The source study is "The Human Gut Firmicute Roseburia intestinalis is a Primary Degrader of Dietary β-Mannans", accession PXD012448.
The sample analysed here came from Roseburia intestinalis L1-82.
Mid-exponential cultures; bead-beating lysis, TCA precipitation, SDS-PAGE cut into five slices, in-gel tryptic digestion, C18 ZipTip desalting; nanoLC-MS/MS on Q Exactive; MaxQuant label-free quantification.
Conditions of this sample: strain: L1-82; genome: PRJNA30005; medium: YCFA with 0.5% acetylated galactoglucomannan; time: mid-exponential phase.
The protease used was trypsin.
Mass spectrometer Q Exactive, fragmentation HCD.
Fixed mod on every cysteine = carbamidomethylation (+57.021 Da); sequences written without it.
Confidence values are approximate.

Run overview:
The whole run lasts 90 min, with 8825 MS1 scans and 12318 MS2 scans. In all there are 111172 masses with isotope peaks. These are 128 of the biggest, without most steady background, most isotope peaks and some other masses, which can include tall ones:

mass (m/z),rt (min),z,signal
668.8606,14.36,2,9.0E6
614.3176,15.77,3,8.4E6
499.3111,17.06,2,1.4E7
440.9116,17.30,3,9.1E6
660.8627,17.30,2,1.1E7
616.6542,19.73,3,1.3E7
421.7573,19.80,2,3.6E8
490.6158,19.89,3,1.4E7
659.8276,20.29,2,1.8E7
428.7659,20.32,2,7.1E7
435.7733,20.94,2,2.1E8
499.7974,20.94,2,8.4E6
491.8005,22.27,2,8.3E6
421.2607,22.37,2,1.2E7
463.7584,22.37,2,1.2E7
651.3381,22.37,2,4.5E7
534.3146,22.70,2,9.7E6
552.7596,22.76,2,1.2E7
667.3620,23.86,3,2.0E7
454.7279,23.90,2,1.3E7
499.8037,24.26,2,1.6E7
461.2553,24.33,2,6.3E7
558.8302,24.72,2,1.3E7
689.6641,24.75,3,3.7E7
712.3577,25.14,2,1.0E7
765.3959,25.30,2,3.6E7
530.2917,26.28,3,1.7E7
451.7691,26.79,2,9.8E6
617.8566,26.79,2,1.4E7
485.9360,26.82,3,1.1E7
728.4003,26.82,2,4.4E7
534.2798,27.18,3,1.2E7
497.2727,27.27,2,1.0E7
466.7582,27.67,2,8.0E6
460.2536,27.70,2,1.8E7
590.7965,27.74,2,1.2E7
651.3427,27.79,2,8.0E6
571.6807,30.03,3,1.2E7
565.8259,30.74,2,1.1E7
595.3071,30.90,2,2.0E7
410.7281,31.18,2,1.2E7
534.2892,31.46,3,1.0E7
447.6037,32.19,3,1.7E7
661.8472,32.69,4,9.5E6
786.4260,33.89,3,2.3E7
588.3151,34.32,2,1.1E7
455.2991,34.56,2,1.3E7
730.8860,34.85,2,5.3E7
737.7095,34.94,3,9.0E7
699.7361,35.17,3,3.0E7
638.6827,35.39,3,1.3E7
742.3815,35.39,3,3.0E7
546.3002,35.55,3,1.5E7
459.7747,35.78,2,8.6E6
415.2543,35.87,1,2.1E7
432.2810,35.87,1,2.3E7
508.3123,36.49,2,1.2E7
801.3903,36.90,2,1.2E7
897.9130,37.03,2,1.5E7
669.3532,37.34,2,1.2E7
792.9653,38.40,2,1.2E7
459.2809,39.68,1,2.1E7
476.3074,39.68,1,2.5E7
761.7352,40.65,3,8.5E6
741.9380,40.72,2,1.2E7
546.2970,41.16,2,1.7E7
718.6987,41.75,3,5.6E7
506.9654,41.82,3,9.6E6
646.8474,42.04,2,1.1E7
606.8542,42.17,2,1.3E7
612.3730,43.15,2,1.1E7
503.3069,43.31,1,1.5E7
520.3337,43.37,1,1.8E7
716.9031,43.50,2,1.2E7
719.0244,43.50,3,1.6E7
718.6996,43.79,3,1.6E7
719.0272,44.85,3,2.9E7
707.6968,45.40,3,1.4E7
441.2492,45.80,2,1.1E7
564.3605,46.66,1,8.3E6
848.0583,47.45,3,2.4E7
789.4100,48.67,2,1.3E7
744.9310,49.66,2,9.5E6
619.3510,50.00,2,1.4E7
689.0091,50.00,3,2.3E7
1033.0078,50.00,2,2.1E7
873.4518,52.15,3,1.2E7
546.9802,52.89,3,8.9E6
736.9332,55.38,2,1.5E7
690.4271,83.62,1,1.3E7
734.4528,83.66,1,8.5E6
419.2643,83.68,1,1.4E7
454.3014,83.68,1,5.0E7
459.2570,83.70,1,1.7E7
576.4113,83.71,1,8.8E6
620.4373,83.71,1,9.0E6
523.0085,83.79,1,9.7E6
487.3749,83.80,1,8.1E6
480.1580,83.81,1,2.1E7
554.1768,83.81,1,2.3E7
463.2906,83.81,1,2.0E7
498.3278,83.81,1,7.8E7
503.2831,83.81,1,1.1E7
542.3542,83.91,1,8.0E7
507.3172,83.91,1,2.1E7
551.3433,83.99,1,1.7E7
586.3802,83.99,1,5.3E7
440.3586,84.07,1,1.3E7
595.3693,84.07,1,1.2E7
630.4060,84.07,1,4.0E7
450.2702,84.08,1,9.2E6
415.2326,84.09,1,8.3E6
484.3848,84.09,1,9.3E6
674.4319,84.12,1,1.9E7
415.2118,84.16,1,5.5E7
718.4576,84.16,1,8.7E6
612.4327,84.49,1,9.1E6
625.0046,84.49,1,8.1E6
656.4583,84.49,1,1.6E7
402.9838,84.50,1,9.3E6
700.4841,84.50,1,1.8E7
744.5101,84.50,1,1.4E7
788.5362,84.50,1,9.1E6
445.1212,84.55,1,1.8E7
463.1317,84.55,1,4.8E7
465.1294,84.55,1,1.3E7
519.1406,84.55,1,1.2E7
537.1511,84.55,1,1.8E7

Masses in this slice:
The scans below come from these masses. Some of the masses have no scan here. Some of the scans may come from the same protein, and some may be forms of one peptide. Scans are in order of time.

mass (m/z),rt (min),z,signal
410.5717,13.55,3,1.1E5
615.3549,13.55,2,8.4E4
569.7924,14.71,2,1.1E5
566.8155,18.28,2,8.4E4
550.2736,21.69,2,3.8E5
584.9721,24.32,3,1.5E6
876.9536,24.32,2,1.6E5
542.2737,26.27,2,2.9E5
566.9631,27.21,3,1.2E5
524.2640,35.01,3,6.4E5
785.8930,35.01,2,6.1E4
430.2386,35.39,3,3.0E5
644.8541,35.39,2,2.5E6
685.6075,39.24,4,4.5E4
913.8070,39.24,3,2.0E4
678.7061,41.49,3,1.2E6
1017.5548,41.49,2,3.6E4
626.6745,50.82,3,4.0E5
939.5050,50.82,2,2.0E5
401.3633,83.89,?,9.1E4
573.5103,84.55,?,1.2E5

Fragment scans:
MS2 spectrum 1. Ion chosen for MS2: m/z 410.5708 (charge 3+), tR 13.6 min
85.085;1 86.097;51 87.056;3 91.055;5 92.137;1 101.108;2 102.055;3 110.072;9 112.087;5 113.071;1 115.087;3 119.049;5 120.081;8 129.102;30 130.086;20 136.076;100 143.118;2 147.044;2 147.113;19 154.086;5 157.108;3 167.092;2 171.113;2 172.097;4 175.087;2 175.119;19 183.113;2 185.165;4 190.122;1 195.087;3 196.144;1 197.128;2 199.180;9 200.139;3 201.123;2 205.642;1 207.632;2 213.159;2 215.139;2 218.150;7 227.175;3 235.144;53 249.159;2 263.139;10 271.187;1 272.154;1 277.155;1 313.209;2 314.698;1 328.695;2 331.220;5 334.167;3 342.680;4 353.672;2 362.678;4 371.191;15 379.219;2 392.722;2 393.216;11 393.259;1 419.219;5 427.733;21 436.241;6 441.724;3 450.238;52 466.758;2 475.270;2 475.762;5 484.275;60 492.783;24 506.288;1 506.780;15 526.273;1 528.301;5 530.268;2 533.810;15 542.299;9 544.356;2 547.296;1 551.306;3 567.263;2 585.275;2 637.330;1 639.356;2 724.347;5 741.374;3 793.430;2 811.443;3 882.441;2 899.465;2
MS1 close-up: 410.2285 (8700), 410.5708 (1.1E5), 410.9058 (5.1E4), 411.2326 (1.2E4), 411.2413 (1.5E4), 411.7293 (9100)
Proposed sequence: RRETLENLAK - confident, 99%
Source protein: RNA-binding protein KhpB (khpB, C7GCL1)
Peaks accounted for:
450.238: b7^2
86.097: imm. L/I
129.102: y1-18
130.086: y1-17
147.113: y1
506.780: b8^2
393.216: b6^2
542.299: b9^2
218.150: y2
112.087: imm. R-17
528.301: y9-18^2
102.055: imm. E
87.056: imm. N
157.108: b2^2
441.724: b7-17^2
200.139: y2-18
328.695: b5^2
201.123: y2-17
313.209: b2
101.108: imm. K
899.465: b7
882.441: b7-17
639.356: b5-17
526.273: b4-17
272.154: b4^2

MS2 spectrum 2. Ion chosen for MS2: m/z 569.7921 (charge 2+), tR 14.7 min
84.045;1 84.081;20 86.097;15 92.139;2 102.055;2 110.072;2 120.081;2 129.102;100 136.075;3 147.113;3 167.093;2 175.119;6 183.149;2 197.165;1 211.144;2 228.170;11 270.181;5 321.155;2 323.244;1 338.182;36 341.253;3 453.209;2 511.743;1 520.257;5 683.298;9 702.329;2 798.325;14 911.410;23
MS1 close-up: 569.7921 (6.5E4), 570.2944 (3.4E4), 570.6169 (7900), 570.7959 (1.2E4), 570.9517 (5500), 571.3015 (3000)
Proposed sequence: VKIDTEDYR - confident, 99%
Source protein: RNA-binding protein KhpB (khpB, C7GCL1)
Peaks accounted for:
338.182: y2
911.410: y7
84.081: imm. K-17
86.097: imm. L/I
798.325: y6
228.170: b2
683.298: y5
175.119: y1
520.257: y8^2
136.075: imm. Y
341.253: b3
102.055: imm. E
321.155: y2-17
453.209: y3
211.144: b2-17
84.045: imm. E-18
511.743: y8-17^2
323.244: b3-18

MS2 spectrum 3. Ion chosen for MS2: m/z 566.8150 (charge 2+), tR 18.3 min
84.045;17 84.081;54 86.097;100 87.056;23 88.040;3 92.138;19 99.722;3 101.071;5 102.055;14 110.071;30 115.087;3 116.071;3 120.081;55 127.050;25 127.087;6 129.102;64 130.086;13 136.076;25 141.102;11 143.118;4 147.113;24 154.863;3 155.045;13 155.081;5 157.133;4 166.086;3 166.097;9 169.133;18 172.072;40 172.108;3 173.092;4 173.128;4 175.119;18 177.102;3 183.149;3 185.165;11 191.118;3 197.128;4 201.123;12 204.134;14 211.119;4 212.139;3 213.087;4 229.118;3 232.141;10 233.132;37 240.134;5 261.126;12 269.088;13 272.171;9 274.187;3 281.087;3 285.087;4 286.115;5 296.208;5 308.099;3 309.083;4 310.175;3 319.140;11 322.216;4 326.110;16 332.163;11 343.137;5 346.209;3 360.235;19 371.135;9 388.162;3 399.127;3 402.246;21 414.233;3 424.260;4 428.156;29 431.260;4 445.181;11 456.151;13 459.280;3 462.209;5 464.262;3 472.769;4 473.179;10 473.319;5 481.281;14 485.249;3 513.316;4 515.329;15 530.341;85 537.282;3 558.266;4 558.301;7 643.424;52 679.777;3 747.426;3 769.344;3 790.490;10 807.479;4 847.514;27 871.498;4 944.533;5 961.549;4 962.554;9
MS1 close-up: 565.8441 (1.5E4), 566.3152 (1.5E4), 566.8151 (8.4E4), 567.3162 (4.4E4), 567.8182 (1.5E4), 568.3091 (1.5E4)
Proposed sequence: GNNGFLGIGRK - confident, 99%
Source protein: RNA-binding protein KhpB (khpB, C7GCL1)
Peaks accounted for:
86.097: imm. L/I
530.341: y5
129.102: y1-18
120.081: imm. F
84.081: imm. K-17
643.424: y6
172.072: b2
847.514: y8
147.113: y1
87.056: imm. N
360.235: y3
326.110: b4-17
481.281: y9^2
269.088: b3-17
155.045: b2-17
130.086: y1-17
319.140: int NGF
790.490: y7
473.179: b5-17
558.301: precursor-17^2
343.137: b4
473.319: y4
944.533: y9-17
286.115: b3
961.549: y9
424.260: y8^2
322.216: y6^2
513.316: y5-17
472.769: y9-17^2
485.249: b10-17^2

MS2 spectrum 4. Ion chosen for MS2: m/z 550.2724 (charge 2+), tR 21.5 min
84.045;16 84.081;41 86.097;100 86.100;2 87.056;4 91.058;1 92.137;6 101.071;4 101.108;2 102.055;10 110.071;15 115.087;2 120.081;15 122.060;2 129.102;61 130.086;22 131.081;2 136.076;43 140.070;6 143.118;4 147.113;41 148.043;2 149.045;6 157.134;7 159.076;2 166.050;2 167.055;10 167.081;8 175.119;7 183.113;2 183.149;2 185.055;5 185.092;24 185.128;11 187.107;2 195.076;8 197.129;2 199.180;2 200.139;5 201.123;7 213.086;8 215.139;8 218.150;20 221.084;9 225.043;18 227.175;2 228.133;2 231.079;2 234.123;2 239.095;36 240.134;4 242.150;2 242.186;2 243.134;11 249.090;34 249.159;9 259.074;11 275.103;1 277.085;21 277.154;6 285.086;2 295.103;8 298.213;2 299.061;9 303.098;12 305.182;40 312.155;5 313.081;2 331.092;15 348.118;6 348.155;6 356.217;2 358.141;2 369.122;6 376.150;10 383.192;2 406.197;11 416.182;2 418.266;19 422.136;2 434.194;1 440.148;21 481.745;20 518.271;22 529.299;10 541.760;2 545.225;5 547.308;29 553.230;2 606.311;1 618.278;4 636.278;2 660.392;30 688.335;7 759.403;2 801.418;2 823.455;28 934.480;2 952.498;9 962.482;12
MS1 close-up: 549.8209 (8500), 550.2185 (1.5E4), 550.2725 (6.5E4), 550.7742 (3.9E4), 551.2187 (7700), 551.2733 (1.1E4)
Proposed sequence: M[Oxidation]EYIEISAK - confident, 99%
Source protein: RNA-binding protein KhpB (khpB, C7GCL1)
Peaks accounted for:
86.097: imm. L/I
129.102: y1-18
136.076: imm. Y
84.081: imm. K-17
147.113: y1
305.182: y3
249.090: a2
660.392: y6
547.308: y5
823.455: y7
130.086: y1-17
518.271: precursor-64^2
277.085: b2
440.148: b3
218.150: y2
418.266: y4
84.045: imm. E-18
243.134: int IE
259.074: b2-18
406.197: int EYI
529.299: y5-18
376.150: b3-64
102.055: imm. E
249.159: int YI-28
952.498: y8
213.086: b2-64
215.139: int IE-28
201.123: y2-17
277.154: int YI
200.139: y2-18
618.278: b5-64
101.108: imm. K
934.480: y8-18
356.217: int IEI
422.136: b3-18
159.076: int SA
541.760: precursor-17^2
131.081: int SA-28
553.230: b4

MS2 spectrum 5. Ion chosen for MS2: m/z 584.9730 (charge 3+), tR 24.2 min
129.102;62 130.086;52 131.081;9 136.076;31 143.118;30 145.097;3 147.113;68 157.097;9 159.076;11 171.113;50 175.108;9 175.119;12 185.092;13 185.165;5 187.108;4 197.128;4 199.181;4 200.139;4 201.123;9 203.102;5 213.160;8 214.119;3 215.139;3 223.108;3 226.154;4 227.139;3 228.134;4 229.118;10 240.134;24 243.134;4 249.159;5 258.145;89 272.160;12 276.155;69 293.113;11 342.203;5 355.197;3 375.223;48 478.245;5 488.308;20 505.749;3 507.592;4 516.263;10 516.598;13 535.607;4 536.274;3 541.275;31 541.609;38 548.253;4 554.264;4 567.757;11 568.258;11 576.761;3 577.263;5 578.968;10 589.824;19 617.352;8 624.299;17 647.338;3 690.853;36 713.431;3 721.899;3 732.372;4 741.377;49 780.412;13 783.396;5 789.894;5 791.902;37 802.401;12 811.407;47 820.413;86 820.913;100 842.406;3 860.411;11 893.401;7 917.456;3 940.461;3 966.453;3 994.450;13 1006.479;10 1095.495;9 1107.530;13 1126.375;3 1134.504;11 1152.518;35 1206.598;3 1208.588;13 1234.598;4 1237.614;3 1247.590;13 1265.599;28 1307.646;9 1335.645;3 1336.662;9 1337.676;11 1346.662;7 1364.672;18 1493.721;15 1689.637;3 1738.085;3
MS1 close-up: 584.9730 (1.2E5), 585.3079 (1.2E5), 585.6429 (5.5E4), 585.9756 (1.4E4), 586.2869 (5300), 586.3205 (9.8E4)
Proposed sequence: LGTTSDRIEYEIVEK - confident, 98%
Source protein: RNA-binding protein KhpB (khpB, C7GCL1)
Peaks accounted for:
820.913: y14^2 isotope
258.145: y2-18
820.413: y14^2
276.155: y2
147.113: y1
129.102: y1-18
130.086: y1-17
171.113: b2
741.377: y12^2
375.223: y3
811.407: y14-18^2
791.902: y13^2
690.853: y11^2
136.076: imm. Y
143.118: a2
1265.599: b11
488.308: y4
589.824: y9^2
624.299: b11-18^2
780.412: y6
1247.590: b11-18
185.092: int TT-18
272.160: b3
159.076: int GT
293.113: int EY
578.968: precursor-18^3
229.118: int VE
131.081: int GT-28
201.123: int VE-28
175.108: int TT-28
617.352: y5
213.160: int IV
185.165: int IV-28
478.245: b9-18^2
342.203: int EIV
203.102: int TT
243.134: int IE
732.372: y12-18^2
355.197: b4-18
647.338: y10^2
215.139: int IE-28
1237.614: a11

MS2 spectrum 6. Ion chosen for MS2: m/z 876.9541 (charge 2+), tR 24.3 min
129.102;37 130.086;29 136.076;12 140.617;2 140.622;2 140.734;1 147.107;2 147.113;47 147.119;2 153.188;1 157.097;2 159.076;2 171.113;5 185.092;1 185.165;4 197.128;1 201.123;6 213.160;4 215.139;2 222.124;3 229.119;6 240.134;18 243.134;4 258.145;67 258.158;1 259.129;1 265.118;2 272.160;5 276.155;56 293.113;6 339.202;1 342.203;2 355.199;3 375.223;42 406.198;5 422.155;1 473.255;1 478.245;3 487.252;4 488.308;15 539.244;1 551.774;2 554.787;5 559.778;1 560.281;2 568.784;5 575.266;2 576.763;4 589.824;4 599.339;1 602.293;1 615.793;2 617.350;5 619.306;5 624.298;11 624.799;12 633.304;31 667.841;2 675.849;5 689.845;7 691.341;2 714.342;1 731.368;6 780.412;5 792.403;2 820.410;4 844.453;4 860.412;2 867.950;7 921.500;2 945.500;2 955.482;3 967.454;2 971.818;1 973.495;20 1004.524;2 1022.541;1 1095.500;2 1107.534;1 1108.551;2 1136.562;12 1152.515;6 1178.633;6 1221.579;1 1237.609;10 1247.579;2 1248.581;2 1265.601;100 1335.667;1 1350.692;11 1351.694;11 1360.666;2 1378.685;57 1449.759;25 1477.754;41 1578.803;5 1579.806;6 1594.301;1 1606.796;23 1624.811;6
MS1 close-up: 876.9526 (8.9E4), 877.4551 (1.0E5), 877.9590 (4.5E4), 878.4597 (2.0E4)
Same neutral mass as scan 5, in a different charge state and at about the same time. Shared peaks include scan 5's y1, y2, y3, y4, y5, y6, y9^2 and y14^2.
Proposed sequence: LGTTSDRIEYEIVEK - confident, 99%
Source protein: RNA-binding protein KhpB (khpB, C7GCL1)
Peaks accounted for:
1265.601: b11
258.145: y2-18
1378.685: b12
276.155: y2
147.113: y1
375.223: y3
1477.754: b13
129.102: y1-18
633.304: b11^2
130.086: y1-17
1449.759: a13
1606.796: b14
973.495: b9
488.308: y4
136.076: imm. Y
1136.562: b10
624.799: b11-18^2 isotope
1351.694: a12 isotope
1350.692: a12
624.298: b11-18^2
1237.609: a11
867.950: precursor-18^2
689.845: b12^2
293.113: int EY
201.123: int VE-28
229.119: int VE
1178.633: y9
731.368: b7
1579.806: a14 isotope
568.784: b10^2
1578.803: a14
171.113: b2
272.160: b3
617.350: y5
780.412: y6
406.198: int IEY
844.453: b8
487.252: b9^2
213.160: int IV
243.134: int IE
185.165: int IV-28
589.824: y9^2
820.410: y14^2
478.245: b9-18^2
955.482: b9-18
355.199: b4-18
945.500: a9
215.139: int IE-28
560.281: b10-18^2 isotope
1248.581: b11-17
575.266: b6
1004.524: y8-18
342.203: int EIV
159.076: int GT
1360.666: b12-18
265.118: int EY-28
1247.579: b11-18
559.778: b10-18^2
422.155: int EYE
1022.541: y8
259.129: y2-17
714.342: b7-17
599.339: y5-18

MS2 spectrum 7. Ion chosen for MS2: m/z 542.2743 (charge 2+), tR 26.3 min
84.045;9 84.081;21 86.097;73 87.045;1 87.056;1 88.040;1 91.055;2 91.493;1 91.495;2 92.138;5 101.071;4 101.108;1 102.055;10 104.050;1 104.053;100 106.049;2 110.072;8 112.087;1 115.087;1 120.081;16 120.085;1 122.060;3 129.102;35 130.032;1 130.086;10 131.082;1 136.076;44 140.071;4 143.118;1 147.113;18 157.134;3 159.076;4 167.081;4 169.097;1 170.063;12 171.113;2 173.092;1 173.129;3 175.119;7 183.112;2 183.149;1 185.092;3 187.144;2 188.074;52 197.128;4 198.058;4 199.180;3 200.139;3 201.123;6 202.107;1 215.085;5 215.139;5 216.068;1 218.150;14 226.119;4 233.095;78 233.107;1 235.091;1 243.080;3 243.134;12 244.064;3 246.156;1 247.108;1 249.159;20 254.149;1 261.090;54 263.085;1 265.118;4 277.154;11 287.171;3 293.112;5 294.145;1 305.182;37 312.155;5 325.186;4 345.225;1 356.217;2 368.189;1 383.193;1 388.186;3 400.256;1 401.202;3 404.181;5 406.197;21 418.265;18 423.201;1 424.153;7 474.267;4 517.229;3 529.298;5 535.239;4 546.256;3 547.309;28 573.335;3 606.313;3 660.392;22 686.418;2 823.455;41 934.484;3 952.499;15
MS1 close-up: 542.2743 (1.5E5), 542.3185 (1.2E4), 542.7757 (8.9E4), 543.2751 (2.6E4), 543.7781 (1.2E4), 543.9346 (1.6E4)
Against scan 4, the neutral mass is about 16.00 Da lighter. Recurring here: scan 4's y1, y2, y3, y4, y5, y6, y7 and y8. Shifted by that mass: that scan's b2 to 261.090, b3 to 424.153.
Proposed sequence: MEYIEISAK - confident, 99%
Source protein: RNA-binding protein KhpB (khpB, C7GCL1)
Peaks accounted for:
104.053: imm. M
233.095: a2
86.097: imm. L/I
261.090: b2
136.076: imm. Y
823.455: y7
305.182: y3
129.102: y1-18
547.309: y5
660.392: y6
84.081: imm. K-17
406.197: int EYI
249.159: int YI-28
147.113: y1
418.265: y4
952.499: y8
218.150: y2
243.134: int IE
277.154: int YI
130.086: y1-17
102.055: imm. E
84.045: imm. E-18
424.153: b3
201.123: y2-17
215.139: int IE-28
293.112: int EY
529.298: y5-18
265.118: int EY-28
159.076: int SA
535.239: int EYIE
388.186: int EYI-18
934.484: y8-18
243.080: b2-18
401.202: int EISA
200.139: y2-18
287.171: y3-18
356.217: int IEI
131.082: int SA-28
400.256: y4-18
101.108: imm. K

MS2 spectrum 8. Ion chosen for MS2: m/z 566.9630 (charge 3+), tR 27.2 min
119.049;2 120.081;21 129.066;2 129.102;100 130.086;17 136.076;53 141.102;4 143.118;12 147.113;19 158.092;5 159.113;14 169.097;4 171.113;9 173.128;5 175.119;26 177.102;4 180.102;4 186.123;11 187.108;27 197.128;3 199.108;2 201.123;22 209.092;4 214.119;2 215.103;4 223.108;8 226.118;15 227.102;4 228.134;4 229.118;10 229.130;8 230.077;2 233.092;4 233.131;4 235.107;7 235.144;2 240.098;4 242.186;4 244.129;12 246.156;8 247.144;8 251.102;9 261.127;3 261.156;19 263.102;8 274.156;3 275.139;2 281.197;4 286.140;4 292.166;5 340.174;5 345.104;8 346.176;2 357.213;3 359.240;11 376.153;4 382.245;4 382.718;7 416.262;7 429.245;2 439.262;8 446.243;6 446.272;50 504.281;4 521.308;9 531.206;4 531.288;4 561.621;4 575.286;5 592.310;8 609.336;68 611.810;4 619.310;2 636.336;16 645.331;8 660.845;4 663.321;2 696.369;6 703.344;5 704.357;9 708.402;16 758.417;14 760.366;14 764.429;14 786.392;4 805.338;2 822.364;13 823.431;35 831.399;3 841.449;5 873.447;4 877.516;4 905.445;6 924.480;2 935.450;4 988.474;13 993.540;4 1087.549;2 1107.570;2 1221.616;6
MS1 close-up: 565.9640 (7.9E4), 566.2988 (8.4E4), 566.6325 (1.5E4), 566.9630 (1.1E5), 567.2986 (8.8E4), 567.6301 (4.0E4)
Proposed sequence: KYSVNDDIKDFLNK - confident, 99%
Source protein: RNA-binding protein KhpB (khpB, C7GCL1)
Peaks accounted for:
129.102: y1-18
136.076: imm. Y
120.081: imm. F
261.156: y2
147.113: y1
130.086: y1-17
636.336: y5
764.429: y6
822.364: b7
244.129: y2-17
704.357: y12^2
521.308: y4
439.262: y7^2
345.104: int NDD
592.310: b5
382.718: y6^2
1221.616: y10
292.166: b2
575.286: b5-17
935.450: b8
660.845: y11^2
504.281: y4-17
877.516: y7
357.213: y3-17
274.156: b2-18
805.338: b7-17
1107.570: y9
275.139: b2-17
663.321: b11^2
619.310: y5-17
Likely also present: GKLM[Oxidation]EQGIDVYSLAR, 3+, precursor 565.96. Ions: y1 175.119, b2 186.123, y2 246.156, y3 359.240, b4 446.243, y4 446.272, y5 609.336, b6 703.344, y6 708.402, b7 760.366, y7 823.431, b8 873.447, b9 988.474, y9 993.540, b10 1087.549

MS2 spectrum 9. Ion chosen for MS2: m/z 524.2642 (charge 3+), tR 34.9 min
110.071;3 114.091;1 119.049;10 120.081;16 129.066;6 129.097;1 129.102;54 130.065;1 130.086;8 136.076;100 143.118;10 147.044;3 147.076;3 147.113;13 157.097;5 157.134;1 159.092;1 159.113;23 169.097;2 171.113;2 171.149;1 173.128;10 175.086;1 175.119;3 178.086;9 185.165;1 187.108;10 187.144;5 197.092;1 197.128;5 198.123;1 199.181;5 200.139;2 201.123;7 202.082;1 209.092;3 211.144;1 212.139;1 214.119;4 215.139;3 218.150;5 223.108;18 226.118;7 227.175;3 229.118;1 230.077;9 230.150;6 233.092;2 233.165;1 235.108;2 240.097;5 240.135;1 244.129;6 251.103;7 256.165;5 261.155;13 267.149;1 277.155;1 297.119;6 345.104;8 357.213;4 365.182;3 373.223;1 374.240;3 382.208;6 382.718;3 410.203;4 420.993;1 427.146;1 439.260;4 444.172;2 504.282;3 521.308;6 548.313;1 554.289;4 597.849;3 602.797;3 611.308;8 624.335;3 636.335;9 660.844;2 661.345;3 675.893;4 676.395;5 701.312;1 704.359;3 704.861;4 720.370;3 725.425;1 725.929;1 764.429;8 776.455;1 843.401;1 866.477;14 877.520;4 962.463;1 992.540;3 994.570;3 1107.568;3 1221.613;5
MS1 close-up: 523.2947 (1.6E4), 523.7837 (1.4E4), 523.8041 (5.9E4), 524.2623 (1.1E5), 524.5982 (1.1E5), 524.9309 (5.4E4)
Relative to scan 8, this peptide measures about 128.10 Da lighter. Recurring here: scan 8's y6, y6^2, y7, y7^2, y9, y10, y11^2 and y12^2.
Proposed sequence: YSVNDDIKDFLNK - confident, 99%
Source protein: RNA-binding protein KhpB (khpB, C7GCL1)
Peaks accounted for:
136.076: imm. Y
129.102: y1-18
159.113: int SV-28
223.108: a2
120.081: imm. F
147.113: y1
261.155: y2
187.108: int SV
636.335: y5
230.077: int ND
764.429: y6
611.308: y10^2
130.086: y1-17
345.104: int NDD
251.103: b2
201.123: int DI-28
244.129: y2-17
521.308: y4
1221.613: y10
357.213: y3-17
877.520: y7
704.861: y12^2 isotope
554.289: y9^2
439.260: y7^2
214.119: int VN
382.718: y6^2
1107.568: y9
992.540: y8
704.359: y12^2
374.240: y3
661.345: y11^2 isotope
602.797: y10-17^2
504.282: y4-17
169.097: int SV-18
660.844: y11^2
233.092: b2-18
444.172: int VNDD
202.082: int ND-28
229.118: int DI

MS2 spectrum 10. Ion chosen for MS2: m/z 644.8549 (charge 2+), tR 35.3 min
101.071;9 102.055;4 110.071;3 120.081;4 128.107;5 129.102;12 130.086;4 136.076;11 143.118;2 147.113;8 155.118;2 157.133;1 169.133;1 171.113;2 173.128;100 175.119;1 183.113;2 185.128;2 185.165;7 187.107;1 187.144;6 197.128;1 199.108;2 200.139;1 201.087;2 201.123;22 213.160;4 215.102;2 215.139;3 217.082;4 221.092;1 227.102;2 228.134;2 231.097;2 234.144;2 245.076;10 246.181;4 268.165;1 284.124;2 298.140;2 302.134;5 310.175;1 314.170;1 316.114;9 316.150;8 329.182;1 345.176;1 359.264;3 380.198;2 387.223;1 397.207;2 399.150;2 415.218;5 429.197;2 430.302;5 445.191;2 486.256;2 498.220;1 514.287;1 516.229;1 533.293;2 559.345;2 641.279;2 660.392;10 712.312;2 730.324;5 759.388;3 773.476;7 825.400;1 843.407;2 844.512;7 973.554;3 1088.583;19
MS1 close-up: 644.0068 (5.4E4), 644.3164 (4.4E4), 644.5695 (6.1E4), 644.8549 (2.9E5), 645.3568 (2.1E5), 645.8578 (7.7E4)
Proposed sequence: TVDEAITEALVK - confident, 99%
Source protein: RNA-binding protein KhpB (khpB, C7GCL1)
Peaks accounted for:
173.128: a2
201.123: b2
1088.583: y10
129.102: y1-18
660.392: y6
245.076: int DE
316.114: int DEA
147.113: y1
316.150: b3
773.476: y7
185.165: int LV-28
844.512: y8
187.144: int IT-28
415.218: int EAIT
302.134: int TEA
430.302: y4
246.181: y2
130.086: y1-17
213.160: int LV
217.082: int DE-28
102.055: imm. E
215.139: int IT
359.264: y3
973.554: y9
559.345: y5
429.197: int DEAI
183.113: b2-18
215.102: int VD
231.097: int TE
284.124: int TEA-18
201.087: int EA
185.128: int AI
298.140: b3-18
445.191: b4
314.170: int EAI
498.220: b5-18
197.128: int IT-18
516.229: b5
187.107: int VD-28
157.133: int AI-28

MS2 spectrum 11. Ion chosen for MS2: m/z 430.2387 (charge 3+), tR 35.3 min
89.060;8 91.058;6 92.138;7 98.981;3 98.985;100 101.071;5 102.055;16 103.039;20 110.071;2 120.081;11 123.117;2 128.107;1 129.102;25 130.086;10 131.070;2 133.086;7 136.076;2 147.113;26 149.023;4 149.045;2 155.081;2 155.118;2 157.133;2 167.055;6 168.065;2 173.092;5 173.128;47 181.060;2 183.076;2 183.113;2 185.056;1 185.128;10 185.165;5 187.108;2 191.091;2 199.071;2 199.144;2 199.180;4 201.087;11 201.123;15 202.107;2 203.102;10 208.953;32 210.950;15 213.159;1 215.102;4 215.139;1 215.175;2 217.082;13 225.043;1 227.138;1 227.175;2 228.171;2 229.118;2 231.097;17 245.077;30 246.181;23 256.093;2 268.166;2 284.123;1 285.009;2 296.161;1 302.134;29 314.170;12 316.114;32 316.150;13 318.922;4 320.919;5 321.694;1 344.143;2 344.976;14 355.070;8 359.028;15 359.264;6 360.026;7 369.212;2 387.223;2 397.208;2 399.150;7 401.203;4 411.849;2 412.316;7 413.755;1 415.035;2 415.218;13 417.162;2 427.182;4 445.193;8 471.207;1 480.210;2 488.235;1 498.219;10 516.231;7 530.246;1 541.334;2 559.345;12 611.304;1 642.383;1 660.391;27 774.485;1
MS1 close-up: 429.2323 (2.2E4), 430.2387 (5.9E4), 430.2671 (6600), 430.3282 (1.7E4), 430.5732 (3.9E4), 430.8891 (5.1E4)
The same neutral mass as scan 10, in a different charge state and at about the same time. Shared peaks include scan 10's b3, b4, b5, y1, y2, y3, y5 and y6.
Proposed sequence: TVDEAITEALVK - confident, 99%
Source protein: RNA-binding protein KhpB (khpB, C7GCL1)
Peaks accounted for:
173.128: a2
316.114: int DEA
302.134: int TEA
660.391: y6
147.113: y1
129.102: y1-18
246.181: y2
102.055: imm. E
201.123: b2
316.150: b3
415.218: int EAIT
559.345: y5
314.170: int EAI
498.219: b5-18
130.086: y1-17
445.193: b4
516.231: b5
359.264: y3
427.182: b4-18
344.143: int VDE
541.334: y5-18
183.113: b2-18
228.171: y2-18
413.755: y8-18^2
642.383: y6-18
488.235: a5
284.123: int TEA-18
321.694: y6-18^2
611.304: b6-18
296.161: int EAI-18

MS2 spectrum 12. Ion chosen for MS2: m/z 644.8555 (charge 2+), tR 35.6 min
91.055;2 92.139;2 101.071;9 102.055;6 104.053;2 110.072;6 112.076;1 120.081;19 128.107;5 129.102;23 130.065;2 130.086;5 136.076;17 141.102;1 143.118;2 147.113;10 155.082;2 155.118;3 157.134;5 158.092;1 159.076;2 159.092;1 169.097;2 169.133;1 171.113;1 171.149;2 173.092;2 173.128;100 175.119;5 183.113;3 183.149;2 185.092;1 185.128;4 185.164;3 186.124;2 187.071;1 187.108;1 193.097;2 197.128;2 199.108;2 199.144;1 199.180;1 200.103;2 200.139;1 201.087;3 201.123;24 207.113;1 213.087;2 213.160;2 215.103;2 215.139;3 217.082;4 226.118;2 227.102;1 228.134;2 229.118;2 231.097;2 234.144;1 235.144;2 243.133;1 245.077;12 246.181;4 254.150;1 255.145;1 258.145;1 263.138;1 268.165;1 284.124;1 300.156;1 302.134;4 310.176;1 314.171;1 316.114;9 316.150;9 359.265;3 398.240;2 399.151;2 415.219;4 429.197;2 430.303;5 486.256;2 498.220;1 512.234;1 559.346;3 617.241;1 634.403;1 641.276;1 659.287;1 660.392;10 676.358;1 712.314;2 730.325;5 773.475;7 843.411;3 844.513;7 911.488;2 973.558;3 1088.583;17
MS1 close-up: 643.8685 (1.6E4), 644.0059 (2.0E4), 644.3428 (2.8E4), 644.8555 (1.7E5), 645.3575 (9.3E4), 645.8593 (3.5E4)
The same precursor as scan 10 and at about the same time. Shared peaks include scan 10's y3, y4, y5, y6, y7, y8, y9 and y10.
Proposed sequence: TVDEAITEALVK - confident, 99%
Source protein: RNA-binding protein KhpB (khpB, C7GCL1)
Peaks accounted for:
173.128: a2
201.123: b2
129.102: y1-18
1088.583: y10
245.077: int DE
660.392: y6
147.113: y1
316.114: int DEA
316.150: b3
844.513: y8
773.475: y7
102.055: imm. E
157.134: int AI-28
430.303: y4
130.086: y1-17
185.128: int AI
217.082: int DE-28
246.181: y2
415.219: int EAIT
302.134: int TEA
201.087: int EA
973.558: y9
559.346: y5
183.113: b2-18
215.139: int IT
185.164: int LV-28
359.265: y3
213.160: int LV
215.103: int VD
173.092: int EA-28
197.128: int IT-18
231.097: int TE
213.087: int TE-18
429.197: int DEAI
284.124: int TEA-18
187.108: int VD-28
498.220: b5-18
314.171: int EAI

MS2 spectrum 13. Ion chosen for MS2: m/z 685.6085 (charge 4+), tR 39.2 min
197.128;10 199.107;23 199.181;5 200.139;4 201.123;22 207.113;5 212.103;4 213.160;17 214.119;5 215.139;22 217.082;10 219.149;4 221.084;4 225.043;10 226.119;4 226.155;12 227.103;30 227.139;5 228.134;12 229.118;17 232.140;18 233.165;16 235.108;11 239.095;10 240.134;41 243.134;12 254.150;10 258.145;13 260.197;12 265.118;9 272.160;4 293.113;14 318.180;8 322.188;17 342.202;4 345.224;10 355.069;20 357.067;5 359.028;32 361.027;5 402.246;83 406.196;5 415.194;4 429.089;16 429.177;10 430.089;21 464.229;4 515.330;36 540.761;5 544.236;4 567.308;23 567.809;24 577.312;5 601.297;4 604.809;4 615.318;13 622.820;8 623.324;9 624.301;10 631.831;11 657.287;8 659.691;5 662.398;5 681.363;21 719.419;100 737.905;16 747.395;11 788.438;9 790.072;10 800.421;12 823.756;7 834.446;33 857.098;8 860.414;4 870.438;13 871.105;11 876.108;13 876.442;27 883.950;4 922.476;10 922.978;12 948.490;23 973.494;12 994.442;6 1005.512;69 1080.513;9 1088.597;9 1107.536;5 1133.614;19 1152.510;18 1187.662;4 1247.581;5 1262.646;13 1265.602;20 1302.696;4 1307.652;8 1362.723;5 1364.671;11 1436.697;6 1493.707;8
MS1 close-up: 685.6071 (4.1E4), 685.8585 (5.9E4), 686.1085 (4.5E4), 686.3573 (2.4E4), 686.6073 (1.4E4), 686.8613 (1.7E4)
Relative to scan 5, this peptide measures about 986.51 Da heavier. The peaks in common include that scan's b3 and b11. Moved by the same mass: that scan's y1 to 1133.614 (y11 here), y2 to 1262.646 (y12 here).
Proposed sequence: LGTTSDRIEYEIVEKGNN[Deamidated]GFLGIGR - confident, 98%
Source protein: RNA-binding protein KhpB (khpB, C7GCL1)
Peaks accounted for:
719.419: y7
402.246: y4
1005.512: y10
240.134: int EK-18
515.330: y5
834.446: y8
876.442: y24^3 isotope
567.809: y11^2 isotope
567.308: y11^2
948.490: y9
215.139: int IE-28
201.123: int VE-28
681.363: y13^2
1265.602: b11
1133.614: y11
232.140: y2
229.118: int VE
213.160: int IV
737.905: y14^2
293.113: int EY
258.145: int EK
876.108: y24^3
1262.646: y12
228.134: int GIG
973.494: b9
243.134: int IE
631.831: y12^2
254.150: b3-18
624.301: b11-18^2
345.224: y3
623.324: y12-18^2 isotope
265.118: int EY-28
318.180: int GFL
622.820: y12-18^2
857.098: y23^3
406.196: int IEY
662.398: y6
1247.581: b11-18
342.202: int EIV
415.194: int KGNN[Deamidated]
883.950: y16^2
272.160: b3

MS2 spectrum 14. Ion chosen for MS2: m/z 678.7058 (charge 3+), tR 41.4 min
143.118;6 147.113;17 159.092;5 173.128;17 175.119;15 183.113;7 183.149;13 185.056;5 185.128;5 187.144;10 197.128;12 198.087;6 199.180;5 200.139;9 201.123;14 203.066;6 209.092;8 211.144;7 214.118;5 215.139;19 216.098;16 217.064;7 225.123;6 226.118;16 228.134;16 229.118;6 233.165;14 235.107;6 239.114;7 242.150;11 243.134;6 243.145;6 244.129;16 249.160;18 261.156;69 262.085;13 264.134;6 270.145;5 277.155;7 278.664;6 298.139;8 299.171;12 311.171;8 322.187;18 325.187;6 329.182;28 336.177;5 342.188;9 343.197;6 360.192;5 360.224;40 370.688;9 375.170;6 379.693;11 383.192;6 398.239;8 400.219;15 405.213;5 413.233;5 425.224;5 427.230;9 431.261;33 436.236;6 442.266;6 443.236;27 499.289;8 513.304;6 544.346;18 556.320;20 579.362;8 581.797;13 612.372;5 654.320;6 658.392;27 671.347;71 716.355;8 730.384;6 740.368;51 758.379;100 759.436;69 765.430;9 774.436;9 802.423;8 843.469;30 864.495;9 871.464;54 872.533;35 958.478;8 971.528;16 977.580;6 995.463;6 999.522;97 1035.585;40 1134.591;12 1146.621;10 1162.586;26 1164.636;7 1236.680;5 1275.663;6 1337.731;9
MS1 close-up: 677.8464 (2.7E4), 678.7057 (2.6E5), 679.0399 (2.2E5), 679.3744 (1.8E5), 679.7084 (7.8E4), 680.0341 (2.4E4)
Proposed sequence: RGQTLDSLQYLTNLAVNK - confident, 99%
Source protein: RNA-binding protein KhpB (khpB, C7GCL1)
Peaks accounted for:
758.379: b7
999.522: b9
671.347: b6
759.436: y7
261.156: y2
871.464: b8
740.368: b7-18
1035.585: y9
360.224: y3
431.261: y4
843.469: a8
329.182: int SLQ
443.236: b4
658.392: y6
1162.586: b10
556.320: b5
215.139: int TL
544.346: y5
249.160: int YL-28
147.113: y1
173.128: int SL-28
971.528: a9
216.098: int TN
244.129: y2-17
228.134: int NL
400.219: int GQTL
201.123: int SL
581.797: b10^2
299.171: int NLA
197.128: int TL-18
1134.591: a10
242.150: int LQ
379.693: b7^2
187.144: int TL-28
1146.621: y10-17
427.230: b8-18^2
370.688: b7-18^2
200.139: int NL-28
342.188: b3
802.423: b14^2
311.171: int SLQ-18
398.239: int NLAV
277.155: int YL
183.113: int SL-18
730.384: a7
436.236: b8^2
654.320: b6-17
278.664: b5^2
198.087: int TN-18
1275.663: b11
343.197: y3-17
229.118: int LD
243.145: y2-18
442.266: int LTNL
203.066: int DS
405.213: int LQY
185.056: int DS-18
185.128: int LA
336.177: b6^2
214.118: int VN
425.224: b4-18

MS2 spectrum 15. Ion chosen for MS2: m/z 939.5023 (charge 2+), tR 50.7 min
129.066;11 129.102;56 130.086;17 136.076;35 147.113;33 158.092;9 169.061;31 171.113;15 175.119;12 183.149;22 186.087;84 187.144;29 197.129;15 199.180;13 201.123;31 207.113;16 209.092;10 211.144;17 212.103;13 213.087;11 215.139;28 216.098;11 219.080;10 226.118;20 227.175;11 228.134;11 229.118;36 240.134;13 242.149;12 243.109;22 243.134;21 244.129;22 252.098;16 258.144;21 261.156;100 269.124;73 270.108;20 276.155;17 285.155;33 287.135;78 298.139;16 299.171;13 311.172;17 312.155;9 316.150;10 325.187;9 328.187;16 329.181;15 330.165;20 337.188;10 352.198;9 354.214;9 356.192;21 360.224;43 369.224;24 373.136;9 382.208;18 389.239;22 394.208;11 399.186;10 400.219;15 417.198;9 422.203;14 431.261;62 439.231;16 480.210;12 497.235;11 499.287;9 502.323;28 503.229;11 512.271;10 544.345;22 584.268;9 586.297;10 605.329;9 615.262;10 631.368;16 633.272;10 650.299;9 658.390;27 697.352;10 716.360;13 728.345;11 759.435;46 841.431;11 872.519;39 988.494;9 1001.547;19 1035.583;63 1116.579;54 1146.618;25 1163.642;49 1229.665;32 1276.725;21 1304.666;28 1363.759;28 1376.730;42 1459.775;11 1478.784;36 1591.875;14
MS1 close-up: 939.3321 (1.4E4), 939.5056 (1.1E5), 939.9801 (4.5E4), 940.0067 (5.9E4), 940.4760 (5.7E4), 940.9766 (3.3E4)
Relative to scan 14, this peptide measures about 156.11 Da lighter. The peaks in common include that scan's y1, y2, y3, y4, y5, y6, y7 and y9. Moved by the same mass: scan 14's b3 to 186.087 (b2 here), b4 to 287.135 (b3 here), b5 to 400.219 (b4 here).
Proposed sequence: GQTLDSLQYLTNLAVNK - confident, 99%
Source protein: RNA-binding protein KhpB (khpB, C7GCL1)
Peaks accounted for:
261.156: y2
186.087: b2
287.135: b3
269.124: b3-18
1035.583: y9
431.261: y4
129.102: y1-18
1163.642: y10
759.435: y7
360.224: y3
872.519: y8
1478.784: y13
229.118: int LD
136.076: imm. Y
285.155: int AVN
147.113: y1
169.061: b2-17
201.123: int SL
187.144: int TL-28
1363.759: y12
215.139: int TL
658.390: y6
1146.618: y10-17
544.345: y5
244.129: y2-17
1276.725: y11
270.108: b3-17
330.165: int TLD
382.208: b4-18
130.086: y1-17
311.172: int SLQ-18
298.139: int LDS-18
171.113: int AV
329.181: int SLQ
400.219: b4
197.129: int TL-18
1591.875: y14
299.171: int NLA
242.149: int LQ
228.134: int NL
497.235: b5-18
216.098: int TN
316.150: int LDS
697.352: b7-18
417.198: int TLDS
158.092: a2
584.268: b6-18
312.155: int TLD-18

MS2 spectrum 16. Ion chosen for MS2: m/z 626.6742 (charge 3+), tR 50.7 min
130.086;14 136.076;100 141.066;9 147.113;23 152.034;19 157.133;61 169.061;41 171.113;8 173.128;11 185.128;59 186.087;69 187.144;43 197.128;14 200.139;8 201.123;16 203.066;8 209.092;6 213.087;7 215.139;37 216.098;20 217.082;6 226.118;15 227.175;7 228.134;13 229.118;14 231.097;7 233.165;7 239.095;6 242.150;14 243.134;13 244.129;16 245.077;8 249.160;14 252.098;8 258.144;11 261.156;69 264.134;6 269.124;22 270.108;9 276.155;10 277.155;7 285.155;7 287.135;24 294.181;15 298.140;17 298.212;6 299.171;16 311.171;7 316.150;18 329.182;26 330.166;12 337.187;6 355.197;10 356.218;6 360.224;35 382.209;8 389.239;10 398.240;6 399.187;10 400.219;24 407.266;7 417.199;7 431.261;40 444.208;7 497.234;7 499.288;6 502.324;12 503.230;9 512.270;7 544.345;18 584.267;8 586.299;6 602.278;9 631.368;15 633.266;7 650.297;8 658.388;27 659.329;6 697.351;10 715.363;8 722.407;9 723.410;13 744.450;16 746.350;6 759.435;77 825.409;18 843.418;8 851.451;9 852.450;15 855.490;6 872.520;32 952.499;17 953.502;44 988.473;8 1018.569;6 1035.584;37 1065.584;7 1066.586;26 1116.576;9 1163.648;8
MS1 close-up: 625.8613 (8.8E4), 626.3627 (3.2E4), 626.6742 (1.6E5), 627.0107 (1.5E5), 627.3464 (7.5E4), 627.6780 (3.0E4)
Same neutral mass as scan 15, at another charge and at about the same time. The peaks in common include scan 15's y3, y4, y5, y6, y7, y8, y9 and y10.
Proposed sequence: GQTLDSLQYLTNLAVNK - confident, 99%
Source protein: RNA-binding protein KhpB (khpB, C7GCL1)
Peaks accounted for:
136.076: imm. Y
759.435: y7
261.156: y2
186.087: b2
157.133: int LA-28
185.128: int LA
187.144: int TL-28
169.061: b2-17
431.261: y4
1035.584: y9
215.139: int TL
360.224: y3
872.520: y8
658.388: y6
329.182: int SLQ
287.135: b3
400.219: b4
147.113: y1
269.124: b3-18
216.098: int TN
316.150: int LDS
544.345: y5
825.409: b8-18
298.140: int LDS-18
201.123: int SL
299.171: int NLA
244.129: y2-17
249.160: int YL-28
197.128: int TL-18
229.118: int LD
130.086: y1-17
242.150: int LQ
228.134: int NL
330.166: int TLD
173.128: int SL-28
697.351: b7-18
602.278: b6
270.108: b3-17
1163.648: y10
171.113: int AV
382.209: b4-18
988.473: b9-18
843.418: b8
584.267: b6-18
203.066: int DS
715.363: b7
200.139: int NL-28
417.199: int TLDS
311.171: int SLQ-18
277.155: int YL
285.155: int AVN
444.208: int DSLQ
497.234: b5-18
398.240: int NLAV
855.490: y8-17

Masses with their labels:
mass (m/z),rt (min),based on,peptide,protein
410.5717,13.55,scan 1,RRETLENLAK,khpB
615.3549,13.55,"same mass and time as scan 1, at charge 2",RRETLENLAK,khpB
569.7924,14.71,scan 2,VKIDTEDYR,khpB
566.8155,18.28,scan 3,GNNGFLGIGRK,khpB
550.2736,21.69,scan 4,M[Oxidation]EYIEISAK,khpB
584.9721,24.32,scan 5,LGTTSDRIEYEIVEK,khpB
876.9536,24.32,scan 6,LGTTSDRIEYEIVEK,khpB
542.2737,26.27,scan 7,MEYIEISAK,khpB
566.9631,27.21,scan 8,KYSVNDDIKDFLNK,khpB
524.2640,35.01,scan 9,YSVNDDIKDFLNK,khpB
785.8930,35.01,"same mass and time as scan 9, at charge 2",YSVNDDIKDFLNK,khpB
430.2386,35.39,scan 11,TVDEAITEALVK,khpB
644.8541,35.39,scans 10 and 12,TVDEAITEALVK,khpB
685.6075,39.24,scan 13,LGTTSDRIEYEIVEKGNN[Deamidated]GFLGIGR,khpB
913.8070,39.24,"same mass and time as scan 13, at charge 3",LGTTSDRIEYEIVEKGNN[Deamidated]GFLGIGR,khpB
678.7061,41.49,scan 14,RGQTLDSLQYLTNLAVNK,khpB
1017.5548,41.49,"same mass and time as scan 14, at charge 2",RGQTLDSLQYLTNLAVNK,khpB
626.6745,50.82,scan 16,GQTLDSLQYLTNLAVNK,khpB
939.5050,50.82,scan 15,GQTLDSLQYLTNLAVNK,khpB
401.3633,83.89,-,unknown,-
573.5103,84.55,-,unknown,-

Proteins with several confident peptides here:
- Scans 1, 2, 3, 4, 5, 6, 7, 8, 9, 10, 11, 12, 13, 14, 15 and 16: 11 peptides of RNA-binding protein KhpB (khpB, C7GCL1). These scans cover residues 1-47, 56-69, 107-124, 132-140 and 143-152 of its 208 residues.